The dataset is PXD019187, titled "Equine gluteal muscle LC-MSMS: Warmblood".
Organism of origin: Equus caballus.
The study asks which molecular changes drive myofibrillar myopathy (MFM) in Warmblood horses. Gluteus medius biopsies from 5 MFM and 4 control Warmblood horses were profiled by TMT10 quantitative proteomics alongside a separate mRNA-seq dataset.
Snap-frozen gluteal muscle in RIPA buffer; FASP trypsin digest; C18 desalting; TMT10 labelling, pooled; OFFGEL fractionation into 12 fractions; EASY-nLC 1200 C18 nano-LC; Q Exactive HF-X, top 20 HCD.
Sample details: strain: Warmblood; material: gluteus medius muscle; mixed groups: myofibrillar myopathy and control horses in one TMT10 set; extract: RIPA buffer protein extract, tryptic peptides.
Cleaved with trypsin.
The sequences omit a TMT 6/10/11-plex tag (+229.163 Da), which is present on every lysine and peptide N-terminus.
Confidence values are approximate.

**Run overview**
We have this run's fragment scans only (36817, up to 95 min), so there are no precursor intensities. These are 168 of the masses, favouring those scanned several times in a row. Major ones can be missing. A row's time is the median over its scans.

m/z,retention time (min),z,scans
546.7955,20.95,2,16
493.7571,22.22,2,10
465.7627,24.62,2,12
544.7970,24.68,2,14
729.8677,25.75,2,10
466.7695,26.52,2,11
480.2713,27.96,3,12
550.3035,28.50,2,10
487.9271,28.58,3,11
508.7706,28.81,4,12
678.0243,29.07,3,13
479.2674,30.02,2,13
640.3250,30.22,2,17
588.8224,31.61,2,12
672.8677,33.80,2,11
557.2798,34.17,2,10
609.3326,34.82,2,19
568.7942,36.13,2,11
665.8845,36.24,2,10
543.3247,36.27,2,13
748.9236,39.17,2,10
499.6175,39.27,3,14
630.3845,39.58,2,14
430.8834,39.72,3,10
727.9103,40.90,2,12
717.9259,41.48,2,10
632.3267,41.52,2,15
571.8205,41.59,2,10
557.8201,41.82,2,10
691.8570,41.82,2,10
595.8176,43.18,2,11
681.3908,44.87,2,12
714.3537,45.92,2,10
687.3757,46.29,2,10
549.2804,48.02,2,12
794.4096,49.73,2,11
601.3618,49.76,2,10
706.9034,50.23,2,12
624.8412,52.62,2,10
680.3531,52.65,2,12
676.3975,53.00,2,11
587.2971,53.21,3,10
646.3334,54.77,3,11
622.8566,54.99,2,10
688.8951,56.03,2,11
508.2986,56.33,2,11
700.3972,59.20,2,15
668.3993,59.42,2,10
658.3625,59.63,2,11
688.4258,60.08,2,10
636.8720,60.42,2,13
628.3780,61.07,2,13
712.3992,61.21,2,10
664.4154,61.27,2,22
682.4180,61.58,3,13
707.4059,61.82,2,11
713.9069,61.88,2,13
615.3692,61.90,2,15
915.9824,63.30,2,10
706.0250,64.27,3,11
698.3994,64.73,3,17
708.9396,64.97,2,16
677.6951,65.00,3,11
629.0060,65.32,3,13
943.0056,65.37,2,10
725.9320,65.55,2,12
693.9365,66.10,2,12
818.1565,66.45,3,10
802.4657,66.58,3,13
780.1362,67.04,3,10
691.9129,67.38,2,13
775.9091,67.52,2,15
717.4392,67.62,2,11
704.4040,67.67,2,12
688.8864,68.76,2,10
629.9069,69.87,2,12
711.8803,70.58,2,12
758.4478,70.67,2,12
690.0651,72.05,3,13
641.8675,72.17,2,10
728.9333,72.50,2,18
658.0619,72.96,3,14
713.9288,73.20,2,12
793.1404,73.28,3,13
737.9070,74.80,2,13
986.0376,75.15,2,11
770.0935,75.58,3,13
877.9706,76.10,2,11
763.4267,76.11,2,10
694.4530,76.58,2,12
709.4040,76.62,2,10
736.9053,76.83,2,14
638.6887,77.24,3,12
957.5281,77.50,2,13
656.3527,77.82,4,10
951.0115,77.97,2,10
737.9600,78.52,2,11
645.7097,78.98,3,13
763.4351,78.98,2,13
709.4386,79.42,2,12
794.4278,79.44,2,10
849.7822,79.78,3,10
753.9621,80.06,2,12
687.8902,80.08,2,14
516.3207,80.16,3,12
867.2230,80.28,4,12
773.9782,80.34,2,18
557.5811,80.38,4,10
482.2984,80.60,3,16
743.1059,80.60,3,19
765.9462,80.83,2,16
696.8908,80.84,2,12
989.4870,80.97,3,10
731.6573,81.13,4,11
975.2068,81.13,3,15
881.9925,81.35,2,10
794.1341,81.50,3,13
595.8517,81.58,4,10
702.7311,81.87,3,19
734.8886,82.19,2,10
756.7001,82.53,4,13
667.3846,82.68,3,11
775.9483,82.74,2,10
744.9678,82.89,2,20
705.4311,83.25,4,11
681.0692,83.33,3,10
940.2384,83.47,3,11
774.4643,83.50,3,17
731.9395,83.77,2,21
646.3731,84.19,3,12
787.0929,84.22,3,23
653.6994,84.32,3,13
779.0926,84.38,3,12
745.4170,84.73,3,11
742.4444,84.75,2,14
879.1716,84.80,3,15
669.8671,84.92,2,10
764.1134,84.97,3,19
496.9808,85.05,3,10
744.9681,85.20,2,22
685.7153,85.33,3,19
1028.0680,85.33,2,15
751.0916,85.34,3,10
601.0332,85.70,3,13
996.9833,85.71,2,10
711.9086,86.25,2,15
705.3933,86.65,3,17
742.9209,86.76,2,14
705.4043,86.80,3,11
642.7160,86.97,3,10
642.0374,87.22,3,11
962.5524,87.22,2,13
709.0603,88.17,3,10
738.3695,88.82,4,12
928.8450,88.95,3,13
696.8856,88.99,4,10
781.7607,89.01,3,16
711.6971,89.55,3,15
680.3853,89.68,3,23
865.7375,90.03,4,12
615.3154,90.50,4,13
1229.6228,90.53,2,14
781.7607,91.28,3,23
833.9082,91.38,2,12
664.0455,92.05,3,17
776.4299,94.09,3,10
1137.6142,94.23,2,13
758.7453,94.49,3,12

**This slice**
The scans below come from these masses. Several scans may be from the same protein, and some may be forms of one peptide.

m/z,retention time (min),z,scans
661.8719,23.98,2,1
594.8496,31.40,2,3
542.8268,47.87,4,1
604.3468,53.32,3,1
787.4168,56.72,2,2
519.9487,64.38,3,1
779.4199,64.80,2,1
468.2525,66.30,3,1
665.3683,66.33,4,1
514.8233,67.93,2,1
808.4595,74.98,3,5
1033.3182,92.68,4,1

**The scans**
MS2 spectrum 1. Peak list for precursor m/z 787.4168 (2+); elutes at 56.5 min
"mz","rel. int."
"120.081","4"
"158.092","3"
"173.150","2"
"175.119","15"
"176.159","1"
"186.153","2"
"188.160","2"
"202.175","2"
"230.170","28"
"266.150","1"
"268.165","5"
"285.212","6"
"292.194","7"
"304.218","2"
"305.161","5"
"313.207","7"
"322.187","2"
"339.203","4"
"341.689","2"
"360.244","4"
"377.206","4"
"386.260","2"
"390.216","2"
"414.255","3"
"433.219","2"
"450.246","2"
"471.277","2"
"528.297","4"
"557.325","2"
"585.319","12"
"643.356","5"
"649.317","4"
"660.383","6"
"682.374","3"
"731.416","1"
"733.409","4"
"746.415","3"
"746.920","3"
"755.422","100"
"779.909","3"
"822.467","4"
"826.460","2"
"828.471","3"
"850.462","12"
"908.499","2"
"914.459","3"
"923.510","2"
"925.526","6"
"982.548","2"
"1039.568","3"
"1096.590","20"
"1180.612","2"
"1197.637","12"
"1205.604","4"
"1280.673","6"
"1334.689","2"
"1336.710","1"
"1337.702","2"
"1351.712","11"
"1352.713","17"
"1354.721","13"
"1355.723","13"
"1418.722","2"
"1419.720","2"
Candidates, best first:
1) M(+15.99)TGGGPPAPLGAFR: very strong, 99%
Protein: Proline rich 33 (PRR33, A0A3Q2HTQ2)
Annotated peaks:
175.12,y1 +R
322.19,y2 +F
450.25,y4 +GA
660.38,y6 +PL
731.42,y7 +A
828.47,y8 +P
925.53,y9 +P
982.55,y10 +G
1039.57,y11 +G
1096.59,y12 +G
1197.64,y13 +T
377.21,b1 +M(+15.99)
649.32,b5
914.46,b8 +PPA
158.09,y1-NH3
305.16,y2-NH3
433.22,y4-NH3
643.36,y6-NH3
908.50,y9-NH3
1180.61,y13-NH3
414.26,b2-CH4SO
471.28,b3-CH4SO
528.30,b4-CH4SO
585.32,b5-CH4SO
682.37,b6-CH4SO
850.46,b8-CH4SO
755.42,precursor-CH4SO++
266.15,internal-PPA
268.17,internal-PLG
339.20,internal-APLG
120.08,immonium F
230.17,tag ion

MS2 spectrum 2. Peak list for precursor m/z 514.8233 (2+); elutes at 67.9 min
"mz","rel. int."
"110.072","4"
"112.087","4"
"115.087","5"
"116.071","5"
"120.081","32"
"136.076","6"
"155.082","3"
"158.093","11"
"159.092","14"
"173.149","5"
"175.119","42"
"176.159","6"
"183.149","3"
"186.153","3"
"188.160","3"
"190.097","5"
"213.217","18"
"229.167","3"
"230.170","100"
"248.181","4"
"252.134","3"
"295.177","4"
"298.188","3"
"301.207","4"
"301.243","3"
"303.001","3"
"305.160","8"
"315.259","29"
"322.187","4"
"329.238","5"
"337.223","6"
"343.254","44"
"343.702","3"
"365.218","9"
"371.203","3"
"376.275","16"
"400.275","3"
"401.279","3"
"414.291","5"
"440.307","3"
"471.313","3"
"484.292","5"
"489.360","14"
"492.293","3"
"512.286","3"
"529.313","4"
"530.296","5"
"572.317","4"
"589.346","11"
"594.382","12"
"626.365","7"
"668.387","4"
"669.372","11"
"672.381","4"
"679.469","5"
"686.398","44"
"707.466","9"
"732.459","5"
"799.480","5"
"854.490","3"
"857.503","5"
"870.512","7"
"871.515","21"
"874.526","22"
Candidates, best first:
1) LPPGLFR: very strong, 99%
Protein: Leucine rich alpha-2-glycoprotein 1 (LRG1, A0A9L0T558)
Annotated peaks:
175.12,y1 +R
322.19,y2 +F
492.29,y4 +GL
589.35,y5 +P
295.18,y5++
686.40,y6 +P
343.70,y6++
343.25,b1 +L
440.31,b2 +P
594.38,b4 +PG
707.47,b5 +L
158.09,y1-NH3
305.16,y2-NH3
572.32,y5-NH3
669.37,y6-NH3
315.26,a1
679.47,a5
155.08,internal-PG
252.13,internal-PPG
365.22,internal-PPGL
512.29,internal-PPGLF
112.09,immonium R-NH3
120.08,immonium F
230.17,tag ion

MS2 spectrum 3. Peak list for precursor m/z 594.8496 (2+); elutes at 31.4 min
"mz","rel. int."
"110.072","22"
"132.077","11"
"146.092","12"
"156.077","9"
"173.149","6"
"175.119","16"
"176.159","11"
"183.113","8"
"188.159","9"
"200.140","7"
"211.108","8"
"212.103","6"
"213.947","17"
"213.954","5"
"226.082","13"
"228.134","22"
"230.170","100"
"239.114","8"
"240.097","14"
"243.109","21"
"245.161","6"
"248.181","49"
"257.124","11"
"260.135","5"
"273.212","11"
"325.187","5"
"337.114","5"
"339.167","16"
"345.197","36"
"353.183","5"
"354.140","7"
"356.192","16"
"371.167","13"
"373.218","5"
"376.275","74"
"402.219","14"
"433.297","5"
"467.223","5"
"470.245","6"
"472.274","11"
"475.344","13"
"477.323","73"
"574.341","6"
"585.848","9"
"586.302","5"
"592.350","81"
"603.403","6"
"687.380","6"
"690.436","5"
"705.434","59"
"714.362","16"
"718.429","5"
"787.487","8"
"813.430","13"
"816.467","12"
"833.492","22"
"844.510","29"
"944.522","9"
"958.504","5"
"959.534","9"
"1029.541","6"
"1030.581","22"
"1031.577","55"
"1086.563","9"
Candidates, best first:
1) DGPSQVK: very strong, 99%
Protein: Transcription factor A, mitochondrial (TFAM, A0A3Q2H4F5)
Annotated peaks:
376.28,y1 +K
475.34,y2 +V
603.40,y3 +Q
690.44,y4 +S
787.49,y5 +P
844.51,y6 +G
345.20,b1 +D
402.22,b2 +G
586.30,b4 +PS
714.36,b5 +Q
813.43,b6 +V
585.85,precursor-H2O++
230.17,tag ion

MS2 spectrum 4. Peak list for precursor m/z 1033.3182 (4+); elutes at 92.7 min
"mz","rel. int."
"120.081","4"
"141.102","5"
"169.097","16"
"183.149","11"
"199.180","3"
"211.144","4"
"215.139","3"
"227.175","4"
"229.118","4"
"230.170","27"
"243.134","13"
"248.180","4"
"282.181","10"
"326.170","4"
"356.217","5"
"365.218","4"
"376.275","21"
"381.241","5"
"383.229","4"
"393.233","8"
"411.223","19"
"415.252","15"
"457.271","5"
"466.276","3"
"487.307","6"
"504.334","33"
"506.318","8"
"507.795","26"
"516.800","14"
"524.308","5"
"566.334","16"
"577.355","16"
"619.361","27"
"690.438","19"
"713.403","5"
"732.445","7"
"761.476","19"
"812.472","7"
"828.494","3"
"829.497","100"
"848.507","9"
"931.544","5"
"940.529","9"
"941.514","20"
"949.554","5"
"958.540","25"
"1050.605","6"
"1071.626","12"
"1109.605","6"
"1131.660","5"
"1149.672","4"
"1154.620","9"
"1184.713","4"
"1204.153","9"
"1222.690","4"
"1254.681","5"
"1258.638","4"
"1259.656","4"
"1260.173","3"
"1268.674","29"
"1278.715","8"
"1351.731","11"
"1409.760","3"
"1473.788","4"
Candidates, best first:
1) YIAIASTTVETSEPEKEVEPALELLEPIDQK: very strong, 99%
Protein: Rab GDP dissociation inhibitor (GDI1, A0A3Q2HND7)
Annotated peaks:
376.28,y1 +K
504.33,y2 +Q
619.36,y3 +D
732.45,y4 +I
829.50,y5 +P
415.25,y5++
958.54,y6 +E
1071.63,y7 +L
1184.71,y8 +L
393.23,b1 +Y
506.32,b2 +I
577.36,b3 +A
690.44,b4 +I
761.48,b5 +A
848.51,b6 +S
949.55,b7 +T
1050.61,b8 +T
1149.67,b9 +V
1278.72,b10 +E
1154.62,b17++
1204.15,b18++ +V
1268.67,b19++ +E
1473.79,b23++
487.31,y2-NH3
812.47,y5-NH3
940.53,y6-H2O
941.51,y6-NH3
931.54,b7-H2O
1131.66,b9-H2O
1260.17,b19-NH3++
141.10,internal-PA-CO
169.10,internal-PA
183.15,internal-PI-CO
199.18,internal-LL-CO
211.14,internal-PI
215.14,internal-LE-CO
227.18,internal-LL
229.12,internal-VE
243.13,internal-LE
282.18,internal-PAL
326.17,internal-VEP
356.22,internal-LEL
411.22,internal-EPAL
524.31,internal-PALEL
713.40,internal-EPEK
230.17,tag ion

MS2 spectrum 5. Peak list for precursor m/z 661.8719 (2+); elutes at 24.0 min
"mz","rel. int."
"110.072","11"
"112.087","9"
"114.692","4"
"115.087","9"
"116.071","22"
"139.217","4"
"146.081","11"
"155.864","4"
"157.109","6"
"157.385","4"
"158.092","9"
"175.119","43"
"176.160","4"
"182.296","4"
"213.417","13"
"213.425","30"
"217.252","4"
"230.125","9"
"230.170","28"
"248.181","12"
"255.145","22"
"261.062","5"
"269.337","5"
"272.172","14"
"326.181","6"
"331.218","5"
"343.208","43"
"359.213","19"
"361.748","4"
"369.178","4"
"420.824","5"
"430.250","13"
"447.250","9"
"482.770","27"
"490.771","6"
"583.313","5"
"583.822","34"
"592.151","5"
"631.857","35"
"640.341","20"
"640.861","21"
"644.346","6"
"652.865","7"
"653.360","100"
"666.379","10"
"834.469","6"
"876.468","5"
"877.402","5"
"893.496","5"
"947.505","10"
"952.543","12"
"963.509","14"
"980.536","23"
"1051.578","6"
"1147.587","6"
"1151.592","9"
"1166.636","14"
Candidates, best first:
1) EAPRPAEAPR: very strong, 99%
Protein: Proline rich 33 (PRR33, A0A3Q2HTQ2)
Annotated peaks:
175.12,y1 +R
272.17,y2 +P
343.21,y3 +A
640.34,y6 +PAE
893.50,y8 +PR
447.25,y8++
482.77,y9++ +A
359.21,b1 +E
430.25,b2 +A
980.54,b7
490.77,b7++
1051.58,b8 +A
157.11,y1-H2O
158.09,y1-NH3
255.15,y2-NH3
326.18,y3-NH3
876.47,y8-NH3
947.51,y9-NH3
666.38,b4-NH3
834.47,b6-NH3
963.51,b7-NH3
331.22,a1
952.54,a7
652.87,precursor-H2O++
653.36,precursor-NH3++
369.18,internal-PAEA
112.09,immonium R-NH3
230.17,tag ion

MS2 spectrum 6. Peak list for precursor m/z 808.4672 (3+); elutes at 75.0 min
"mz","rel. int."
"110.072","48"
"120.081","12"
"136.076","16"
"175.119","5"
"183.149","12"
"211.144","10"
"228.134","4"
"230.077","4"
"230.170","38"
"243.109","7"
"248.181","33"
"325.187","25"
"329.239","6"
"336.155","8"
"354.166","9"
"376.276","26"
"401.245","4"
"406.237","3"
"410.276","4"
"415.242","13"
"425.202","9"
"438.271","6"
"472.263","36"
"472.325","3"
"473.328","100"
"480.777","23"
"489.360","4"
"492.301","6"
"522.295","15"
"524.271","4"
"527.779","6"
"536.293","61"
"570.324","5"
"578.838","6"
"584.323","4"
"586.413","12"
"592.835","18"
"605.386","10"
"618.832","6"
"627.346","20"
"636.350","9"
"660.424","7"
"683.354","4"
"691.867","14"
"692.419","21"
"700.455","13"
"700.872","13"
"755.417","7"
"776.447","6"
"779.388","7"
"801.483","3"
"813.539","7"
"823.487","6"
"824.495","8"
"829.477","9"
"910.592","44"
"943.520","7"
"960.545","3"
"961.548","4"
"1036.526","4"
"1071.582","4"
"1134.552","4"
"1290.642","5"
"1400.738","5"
Candidates, best first:
1) VYLSHNQLSEIPLNLPK: very strong, 99%
Protein: Asporin (ASPN, A0A9L0SRJ6)
Annotated peaks:
376.28,y1 +K
473.33,y2 +P
586.41,y3 +L
700.46,y4 +N
813.54,y5 +L
910.59,y6 +P
329.24,b1 +V
492.30,b2 +Y
605.39,b3 +L
692.42,b4 +S
829.48,b5 +H
415.24,b5++
943.52,b6 +N
472.26,b6++
1071.58,b7 +Q
536.29,b7++
592.84,b8++ +L
636.35,b9++ +S
1400.74,b10 +E
700.87,b10++
406.24,b5-H2O++
527.78,b7-NH3++
584.32,b8-NH3++
627.35,b9-H2O++
691.87,b10-H2O++
801.48,a5
183.15,internal-IP-CO
211.14,internal-IP
228.13,internal-LN
243.11,internal-NQ
325.19,internal-PLN
438.27,internal-IPLN
110.07,immonium H
136.08,immonium Y
230.17,tag ion

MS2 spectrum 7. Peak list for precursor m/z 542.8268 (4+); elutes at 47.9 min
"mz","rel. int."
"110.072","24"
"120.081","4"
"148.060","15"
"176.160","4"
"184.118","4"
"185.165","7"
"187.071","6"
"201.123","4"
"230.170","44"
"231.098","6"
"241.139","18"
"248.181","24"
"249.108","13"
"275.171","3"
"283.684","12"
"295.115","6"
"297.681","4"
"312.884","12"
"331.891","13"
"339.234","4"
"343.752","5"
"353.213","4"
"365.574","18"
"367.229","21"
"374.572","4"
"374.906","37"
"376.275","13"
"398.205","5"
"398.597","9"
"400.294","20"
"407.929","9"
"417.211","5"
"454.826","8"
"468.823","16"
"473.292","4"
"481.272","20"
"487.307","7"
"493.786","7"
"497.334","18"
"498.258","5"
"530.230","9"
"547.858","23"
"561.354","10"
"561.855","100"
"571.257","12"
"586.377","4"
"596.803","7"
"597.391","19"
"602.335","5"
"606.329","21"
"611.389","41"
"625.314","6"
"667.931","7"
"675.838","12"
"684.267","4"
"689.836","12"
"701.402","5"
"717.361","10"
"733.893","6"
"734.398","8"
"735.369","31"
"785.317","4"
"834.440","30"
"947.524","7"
Candidates, best first:
1) KVLHGEVIVEKDD: very strong, 99%
Protein: Very-long-chain (3R)-3-hydroxyacyl-CoA dehydratase (HACD1, F7DHR4)
Annotated peaks:
606.33,y3 +KDD
735.37,y4 +E
834.44,y5 +V
947.52,y6 +I
343.75,b2++ +KV
400.29,b3++ +L
468.82,b4++ +H
312.88,b4+++
497.33,b5++ +G
331.89,b5+++
561.86,b6++ +E
374.91,b6+++
611.39,b7++ +V
407.93,b7+++
667.93,b8++ +I
717.36,y4-H2O
187.07,internal-GE
473.29,internal-KD
487.31,internal-EK
586.38,internal-VEK
602.34,internal-EKD
701.40,internal-VEKD
110.07,immonium H
230.17,tag ion

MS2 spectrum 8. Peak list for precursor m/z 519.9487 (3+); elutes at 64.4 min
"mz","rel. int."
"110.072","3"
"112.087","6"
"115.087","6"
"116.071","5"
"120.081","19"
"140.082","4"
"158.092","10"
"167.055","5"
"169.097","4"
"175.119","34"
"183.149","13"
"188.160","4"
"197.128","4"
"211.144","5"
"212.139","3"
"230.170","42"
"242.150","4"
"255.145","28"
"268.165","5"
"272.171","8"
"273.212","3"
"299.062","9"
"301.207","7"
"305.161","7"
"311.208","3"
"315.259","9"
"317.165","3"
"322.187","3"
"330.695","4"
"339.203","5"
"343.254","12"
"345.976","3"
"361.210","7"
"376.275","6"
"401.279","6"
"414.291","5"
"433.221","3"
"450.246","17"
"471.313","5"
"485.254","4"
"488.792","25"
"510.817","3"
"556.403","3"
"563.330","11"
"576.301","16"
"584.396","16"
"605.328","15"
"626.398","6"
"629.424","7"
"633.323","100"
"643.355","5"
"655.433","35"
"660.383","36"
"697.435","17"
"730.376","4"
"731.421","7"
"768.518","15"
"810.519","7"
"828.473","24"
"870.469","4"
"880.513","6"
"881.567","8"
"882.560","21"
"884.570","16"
Compared with scan 1, the neutral mass is about 15.99 Da lighter. The peaks in common include scan 1's y1, y2, y4, y6, y7 and y8. Moved by the same mass: scan 1's b1 to 361.21, b5 to 633.32.
Candidates, best first:
1) MTGGGPPAPLGAFR: very strong, 99%
Protein: Proline rich 33 (PRR33, A0A3Q2HTQ2)
Annotated peaks:
175.12,y1 +R
322.19,y2 +F
450.25,y4 +GA
563.33,y5 +L
660.38,y6 +P
330.70,y6++
731.42,y7 +A
828.47,y8 +P
361.21,b1 +M
576.30,b4 +TGG
633.32,b5 +G
730.38,b6 +P
158.09,y1-NH3
305.16,y2-NH3
433.22,y4-NH3
643.36,y6-NH3
605.33,a5
169.10,internal-PA
183.15,internal-PL-CO
211.14,internal-PL
242.15,internal-LGA
268.17,internal-PLG
339.20,internal-APLG
112.09,immonium R-NH3
120.08,immonium F
230.17,tag ion

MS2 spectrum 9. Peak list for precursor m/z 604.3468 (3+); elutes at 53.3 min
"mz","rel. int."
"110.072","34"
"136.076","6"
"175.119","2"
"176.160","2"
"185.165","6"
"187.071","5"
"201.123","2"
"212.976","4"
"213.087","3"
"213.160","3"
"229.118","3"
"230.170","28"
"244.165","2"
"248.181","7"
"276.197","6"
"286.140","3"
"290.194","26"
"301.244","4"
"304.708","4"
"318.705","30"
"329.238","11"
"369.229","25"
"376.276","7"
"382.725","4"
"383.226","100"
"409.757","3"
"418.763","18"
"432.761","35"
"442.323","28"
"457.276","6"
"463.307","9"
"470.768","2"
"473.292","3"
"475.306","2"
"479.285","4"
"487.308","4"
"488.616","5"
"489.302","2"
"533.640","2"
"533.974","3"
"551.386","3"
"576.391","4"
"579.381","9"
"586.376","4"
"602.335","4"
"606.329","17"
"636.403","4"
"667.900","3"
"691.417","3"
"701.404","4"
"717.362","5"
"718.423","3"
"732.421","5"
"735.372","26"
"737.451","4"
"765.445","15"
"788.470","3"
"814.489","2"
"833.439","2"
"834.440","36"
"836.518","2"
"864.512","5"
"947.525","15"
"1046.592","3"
Relative to scan 7, the neutral mass is about 357.26 Da lighter. Recurring here: that scan's y3, y4, y5 and y6. Moved by the same mass, divided by the ion's charge: that scan's b4++ to 290.19 (b3++ here), b5++ to 318.71 (b4++ here), b6++ to 383.23 (b5++ here), b7++ to 432.76 (b6++ here), b8++ to 489.30 (b7++ here).
Candidates, best first:
1) VLHGEVIVEKDD: very strong, 99%
Protein: Very-long-chain (3R)-3-hydroxyacyl-CoA dehydratase (HACD1, F7DHR4)
Annotated peaks:
606.33,y3 +KDD
735.37,y4 +E
834.44,y5 +V
947.53,y6 +I
1046.59,y7 +V
329.24,b1 +V
442.32,b2 +L
579.38,b3 +H
290.19,b3++
636.40,b4 +G
318.71,b4++
765.45,b5 +E
383.23,b5++
864.51,b6 +V
432.76,b6++
489.30,b7++ +I
717.36,y4-H2O
301.24,a1
551.39,a3
737.45,a5
836.52,a6
185.17,internal-VI-CO
187.07,internal-GE
201.12,internal-EV-CO
213.16,internal-VI
229.12,internal-EV
286.14,internal-GEV
473.29,internal-KD
487.31,internal-EK
586.38,internal-VEK
602.34,internal-EKD
701.40,internal-VEKD
110.07,immonium H
230.17,tag ion

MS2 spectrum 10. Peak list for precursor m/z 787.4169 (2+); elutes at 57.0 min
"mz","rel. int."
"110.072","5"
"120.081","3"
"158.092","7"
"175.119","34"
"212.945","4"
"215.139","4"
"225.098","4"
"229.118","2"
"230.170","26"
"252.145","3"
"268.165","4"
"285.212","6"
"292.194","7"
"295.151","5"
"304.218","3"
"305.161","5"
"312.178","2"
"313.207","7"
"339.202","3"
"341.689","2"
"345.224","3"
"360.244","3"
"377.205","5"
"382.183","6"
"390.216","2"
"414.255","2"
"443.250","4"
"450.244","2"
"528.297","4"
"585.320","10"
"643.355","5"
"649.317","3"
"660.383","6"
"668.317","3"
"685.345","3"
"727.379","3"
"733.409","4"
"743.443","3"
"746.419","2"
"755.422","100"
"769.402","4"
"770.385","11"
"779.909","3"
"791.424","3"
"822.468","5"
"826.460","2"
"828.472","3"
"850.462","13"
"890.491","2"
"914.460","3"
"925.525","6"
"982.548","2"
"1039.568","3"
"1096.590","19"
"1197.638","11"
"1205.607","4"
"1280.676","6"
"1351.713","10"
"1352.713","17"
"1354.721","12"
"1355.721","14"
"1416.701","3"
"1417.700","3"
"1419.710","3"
Same precursor as scan 1. Shared peaks include that scan's y4, y6, y8, y9, y10, y11, y12 and y13.
Candidates, best first:
1) M(+15.99)TGGGPPAPLGAFR: very strong, 99%
Protein: Proline rich 33 (PRR33, A0A3Q2HTQ2)
Annotated peaks:
175.12,y1 +R
450.24,y4 +GAF
660.38,y6 +PL
828.47,y8 +PA
925.53,y9 +P
982.55,y10 +G
1039.57,y11 +G
1096.59,y12 +G
1197.64,y13 +T
377.21,b1 +M(+15.99)
649.32,b5
914.46,b8 +PPA
158.09,y1-NH3
305.16,y2-NH3
643.36,y6-NH3
414.26,b2-CH4SO
528.30,b4-CH4SO
585.32,b5-CH4SO
850.46,b8-CH4SO
755.42,precursor-CH4SO++
268.17,internal-PLG
339.20,internal-APLG
120.08,immonium F
230.17,tag ion

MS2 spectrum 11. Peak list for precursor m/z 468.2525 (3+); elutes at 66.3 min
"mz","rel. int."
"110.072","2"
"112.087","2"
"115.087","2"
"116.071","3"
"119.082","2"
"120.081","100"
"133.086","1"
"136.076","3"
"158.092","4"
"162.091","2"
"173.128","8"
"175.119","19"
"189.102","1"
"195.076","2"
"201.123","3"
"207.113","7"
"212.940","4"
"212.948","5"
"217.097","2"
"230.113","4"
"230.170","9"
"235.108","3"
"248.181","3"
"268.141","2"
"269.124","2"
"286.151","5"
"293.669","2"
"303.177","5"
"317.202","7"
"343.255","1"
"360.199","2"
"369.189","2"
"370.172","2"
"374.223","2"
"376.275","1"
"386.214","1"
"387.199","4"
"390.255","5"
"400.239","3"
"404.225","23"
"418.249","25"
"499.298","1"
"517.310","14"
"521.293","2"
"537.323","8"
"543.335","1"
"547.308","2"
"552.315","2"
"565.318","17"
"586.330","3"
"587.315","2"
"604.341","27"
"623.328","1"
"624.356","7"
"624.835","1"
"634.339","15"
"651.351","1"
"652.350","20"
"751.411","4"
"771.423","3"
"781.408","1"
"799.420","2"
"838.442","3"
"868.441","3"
Candidates, best first:
1) STFSFSLTQR: very strong, 99%
Protein: Proline rich 33 (PRR33, A0A3Q2HTQ2)
Annotated peaks:
175.12,y1 +R
303.18,y2 +Q
404.23,y3 +T
517.31,y4 +L
604.34,y5 +S
751.41,y6 +F
838.44,y7 +S
317.20,b1 +S
418.25,b2 +T
565.32,b3 +F
652.35,b4 +S
799.42,b5 +F
158.09,y1-NH3
286.15,y2-NH3
386.21,y3-H2O
387.20,y3-NH3
499.30,y4-H2O
586.33,y5-H2O
587.32,y5-NH3
293.67,y5-H2O++
400.24,b2-H2O
547.31,b3-H2O
634.34,b4-H2O
781.41,b5-H2O
868.44,b6-H2O
390.26,a2
537.32,a3
624.36,a4
771.42,a5
173.13,internal-SL-CO
201.12,internal-SL
207.11,internal-FS-CO
217.10,internal-FS-H2O
230.11,internal-TQ
235.11,internal-FS
112.09,immonium R-NH3
120.08,immonium F
230.17,tag ion

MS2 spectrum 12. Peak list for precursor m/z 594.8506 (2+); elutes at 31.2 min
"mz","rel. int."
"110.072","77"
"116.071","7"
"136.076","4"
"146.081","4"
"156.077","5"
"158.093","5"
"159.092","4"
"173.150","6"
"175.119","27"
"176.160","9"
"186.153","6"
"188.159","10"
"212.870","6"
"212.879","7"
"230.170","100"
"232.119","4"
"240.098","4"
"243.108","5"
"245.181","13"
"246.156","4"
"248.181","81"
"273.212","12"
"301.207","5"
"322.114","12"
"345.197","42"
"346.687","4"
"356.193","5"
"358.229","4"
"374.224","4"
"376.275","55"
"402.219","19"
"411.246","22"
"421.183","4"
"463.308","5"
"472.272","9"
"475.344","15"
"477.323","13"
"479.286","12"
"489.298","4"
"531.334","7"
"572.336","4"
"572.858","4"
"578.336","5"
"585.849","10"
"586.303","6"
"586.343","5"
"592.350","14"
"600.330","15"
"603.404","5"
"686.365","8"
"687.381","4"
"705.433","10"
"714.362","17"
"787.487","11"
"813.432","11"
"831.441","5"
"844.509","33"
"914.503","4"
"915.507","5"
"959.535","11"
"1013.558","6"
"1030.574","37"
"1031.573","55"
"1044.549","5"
The same precursor as scan 3 and at about the same time. The peaks in common include that scan's b4, b5, b6, y1, y2, y3, y5 and y6.
Candidates, best first:
1) DGPSQVK: very strong, 99%
Protein: Transcription factor A, mitochondrial (TFAM, A0A3Q2H4F5)
Annotated peaks:
376.28,y1 +K
475.34,y2 +V
603.40,y3 +Q
787.49,y5 +PS
844.51,y6 +G
345.20,b1 +D
402.22,b2 +G
586.30,b4 +PS
714.36,b5 +Q
813.43,b6 +V
374.22,a2
686.37,a5
585.85,precursor-H2O++
586.34,precursor-NH3++
230.17,tag ion

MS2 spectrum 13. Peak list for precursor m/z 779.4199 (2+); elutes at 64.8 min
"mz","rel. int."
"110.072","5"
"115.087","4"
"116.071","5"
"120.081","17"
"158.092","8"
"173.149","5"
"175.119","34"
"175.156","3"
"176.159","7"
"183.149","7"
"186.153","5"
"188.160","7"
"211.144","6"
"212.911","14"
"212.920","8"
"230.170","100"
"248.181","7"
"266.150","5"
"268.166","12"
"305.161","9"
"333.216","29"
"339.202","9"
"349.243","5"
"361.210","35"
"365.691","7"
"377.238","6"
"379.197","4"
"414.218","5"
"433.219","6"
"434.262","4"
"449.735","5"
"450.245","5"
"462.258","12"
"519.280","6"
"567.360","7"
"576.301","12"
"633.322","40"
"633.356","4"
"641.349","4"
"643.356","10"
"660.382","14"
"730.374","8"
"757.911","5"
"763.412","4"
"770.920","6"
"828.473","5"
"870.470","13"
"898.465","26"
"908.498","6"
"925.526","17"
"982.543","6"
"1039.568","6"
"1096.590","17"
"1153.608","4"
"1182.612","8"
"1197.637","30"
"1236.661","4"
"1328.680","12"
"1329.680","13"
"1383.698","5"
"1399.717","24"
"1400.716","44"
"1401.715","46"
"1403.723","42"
Same neutral mass as scan 8, at another charge and at about the same time. Shared peaks include scan 8's b1, b4, b5, b6, y1, y4, y6 and y8.
Candidates, best first:
1) MTGGGPPAPLGAFR: very strong, 99%
Protein: Proline rich 33 (PRR33, A0A3Q2HTQ2)
Annotated peaks:
175.12,y1 +R
450.25,y4 +GAF
660.38,y6 +PL
828.47,y8 +PA
925.53,y9 +P
982.54,y10 +G
1039.57,y11 +G
1096.59,y12 +G
1197.64,y13 +T
361.21,b1 +M
462.26,b2 +T
519.28,b3 +G
576.30,b4 +G
633.32,b5 +G
730.37,b6 +P
898.47,b8 +PA
1236.66,b12
158.09,y1-NH3
305.16,y2-NH3
433.22,y4-NH3
643.36,y6-NH3
908.50,y9-NH3
333.22,a1
434.26,a2
870.47,a8
183.15,internal-PL-CO
211.14,internal-PL
266.15,internal-PPA
268.17,internal-PLG
339.20,internal-APLG
120.08,immonium F
230.17,tag ion

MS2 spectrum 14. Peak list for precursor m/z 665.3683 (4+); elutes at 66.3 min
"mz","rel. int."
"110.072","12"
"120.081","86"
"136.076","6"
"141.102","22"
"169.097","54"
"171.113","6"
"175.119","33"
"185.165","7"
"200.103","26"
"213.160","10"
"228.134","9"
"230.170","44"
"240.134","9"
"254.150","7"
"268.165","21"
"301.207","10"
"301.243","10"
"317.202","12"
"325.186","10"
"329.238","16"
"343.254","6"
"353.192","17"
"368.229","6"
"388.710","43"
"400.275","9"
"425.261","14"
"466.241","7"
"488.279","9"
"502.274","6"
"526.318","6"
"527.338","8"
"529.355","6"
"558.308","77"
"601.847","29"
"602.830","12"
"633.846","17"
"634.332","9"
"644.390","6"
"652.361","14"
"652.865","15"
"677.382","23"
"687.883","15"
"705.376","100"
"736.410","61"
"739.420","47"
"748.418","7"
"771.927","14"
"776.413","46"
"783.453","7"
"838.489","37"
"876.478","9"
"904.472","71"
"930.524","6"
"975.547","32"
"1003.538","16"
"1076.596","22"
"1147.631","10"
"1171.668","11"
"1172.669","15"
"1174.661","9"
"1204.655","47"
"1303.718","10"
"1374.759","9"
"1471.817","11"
Candidates, best first:
1) SPSGFAQVLAPAVGATHVSQVHIR: very strong, 99%
Protein: Proline rich 33 (PRR33, A0A3Q2HTQ2)
Annotated peaks:
175.12,y1 +R
425.26,y3 +HI
739.42,y6 +SQV
838.49,y7 +V
975.55,y8 +H
488.28,y8++
1076.60,y9 +T
1147.63,y10 +A
1204.66,y11 +G
602.83,y11++
1303.72,y12 +V
652.36,y12++
1374.76,y13 +A
687.88,y13++
1471.82,y14 +P
736.41,y14++
771.93,y15++ +A
317.20,b1 +S
558.31,b4 +PSG
705.38,b5 +F
776.41,b6 +A
904.47,b7 +Q
1003.54,b8 +V
677.38,a5
748.42,a6
876.48,a7
141.10,internal-AP-CO
169.10,internal-AP
171.11,internal-AV
185.17,internal-VL-CO
200.10,internal-AQ
213.16,internal-VL
228.13,internal-QV
240.13,internal-APA
268.17,internal-PAV
325.19,internal-PAVG
110.07,immonium H
120.08,immonium F
230.17,tag ion
652.87,y12++ 13C

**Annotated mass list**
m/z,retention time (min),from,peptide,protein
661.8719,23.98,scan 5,EAPRPAEAPR,PRR33
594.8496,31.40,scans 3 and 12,DGPSQVK,TFAM
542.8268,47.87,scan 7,KVLHGEVIVEKDD,HACD1
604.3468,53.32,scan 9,VLHGEVIVEKDD,HACD1
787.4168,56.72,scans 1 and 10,M(+15.99)TGGGPPAPLGAFR,PRR33
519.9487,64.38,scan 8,MTGGGPPAPLGAFR,PRR33
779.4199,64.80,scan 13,MTGGGPPAPLGAFR,PRR33
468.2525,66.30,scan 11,STFSFSLTQR,PRR33
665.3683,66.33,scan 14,SPSGFAQVLAPAVGATHVSQVHIR,PRR33
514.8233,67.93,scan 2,LPPGLFR,LRG1
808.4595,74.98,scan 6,VYLSHNQLSEIPLNLPK,ASPN
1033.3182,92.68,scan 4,YIAIASTTVETSEPEKEVEPALELLEPIDQK,GDI1

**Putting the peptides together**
- Scans 1, 5, 8, 10, 11, 13 and 14: 4 peptides of Proline rich 33 (PRR33, A0A3Q2HTQ2). These scans cover residues 118-131, 165-174, 211-220 and 244-267 of its 549 residues.
- Scans 7 and 9: 2 peptides of Very-long-chain (3R)-3-hydroxyacyl-CoA dehydratase (HACD1, F7DHR4). These scans cover residues 276-288 of its 288 residues.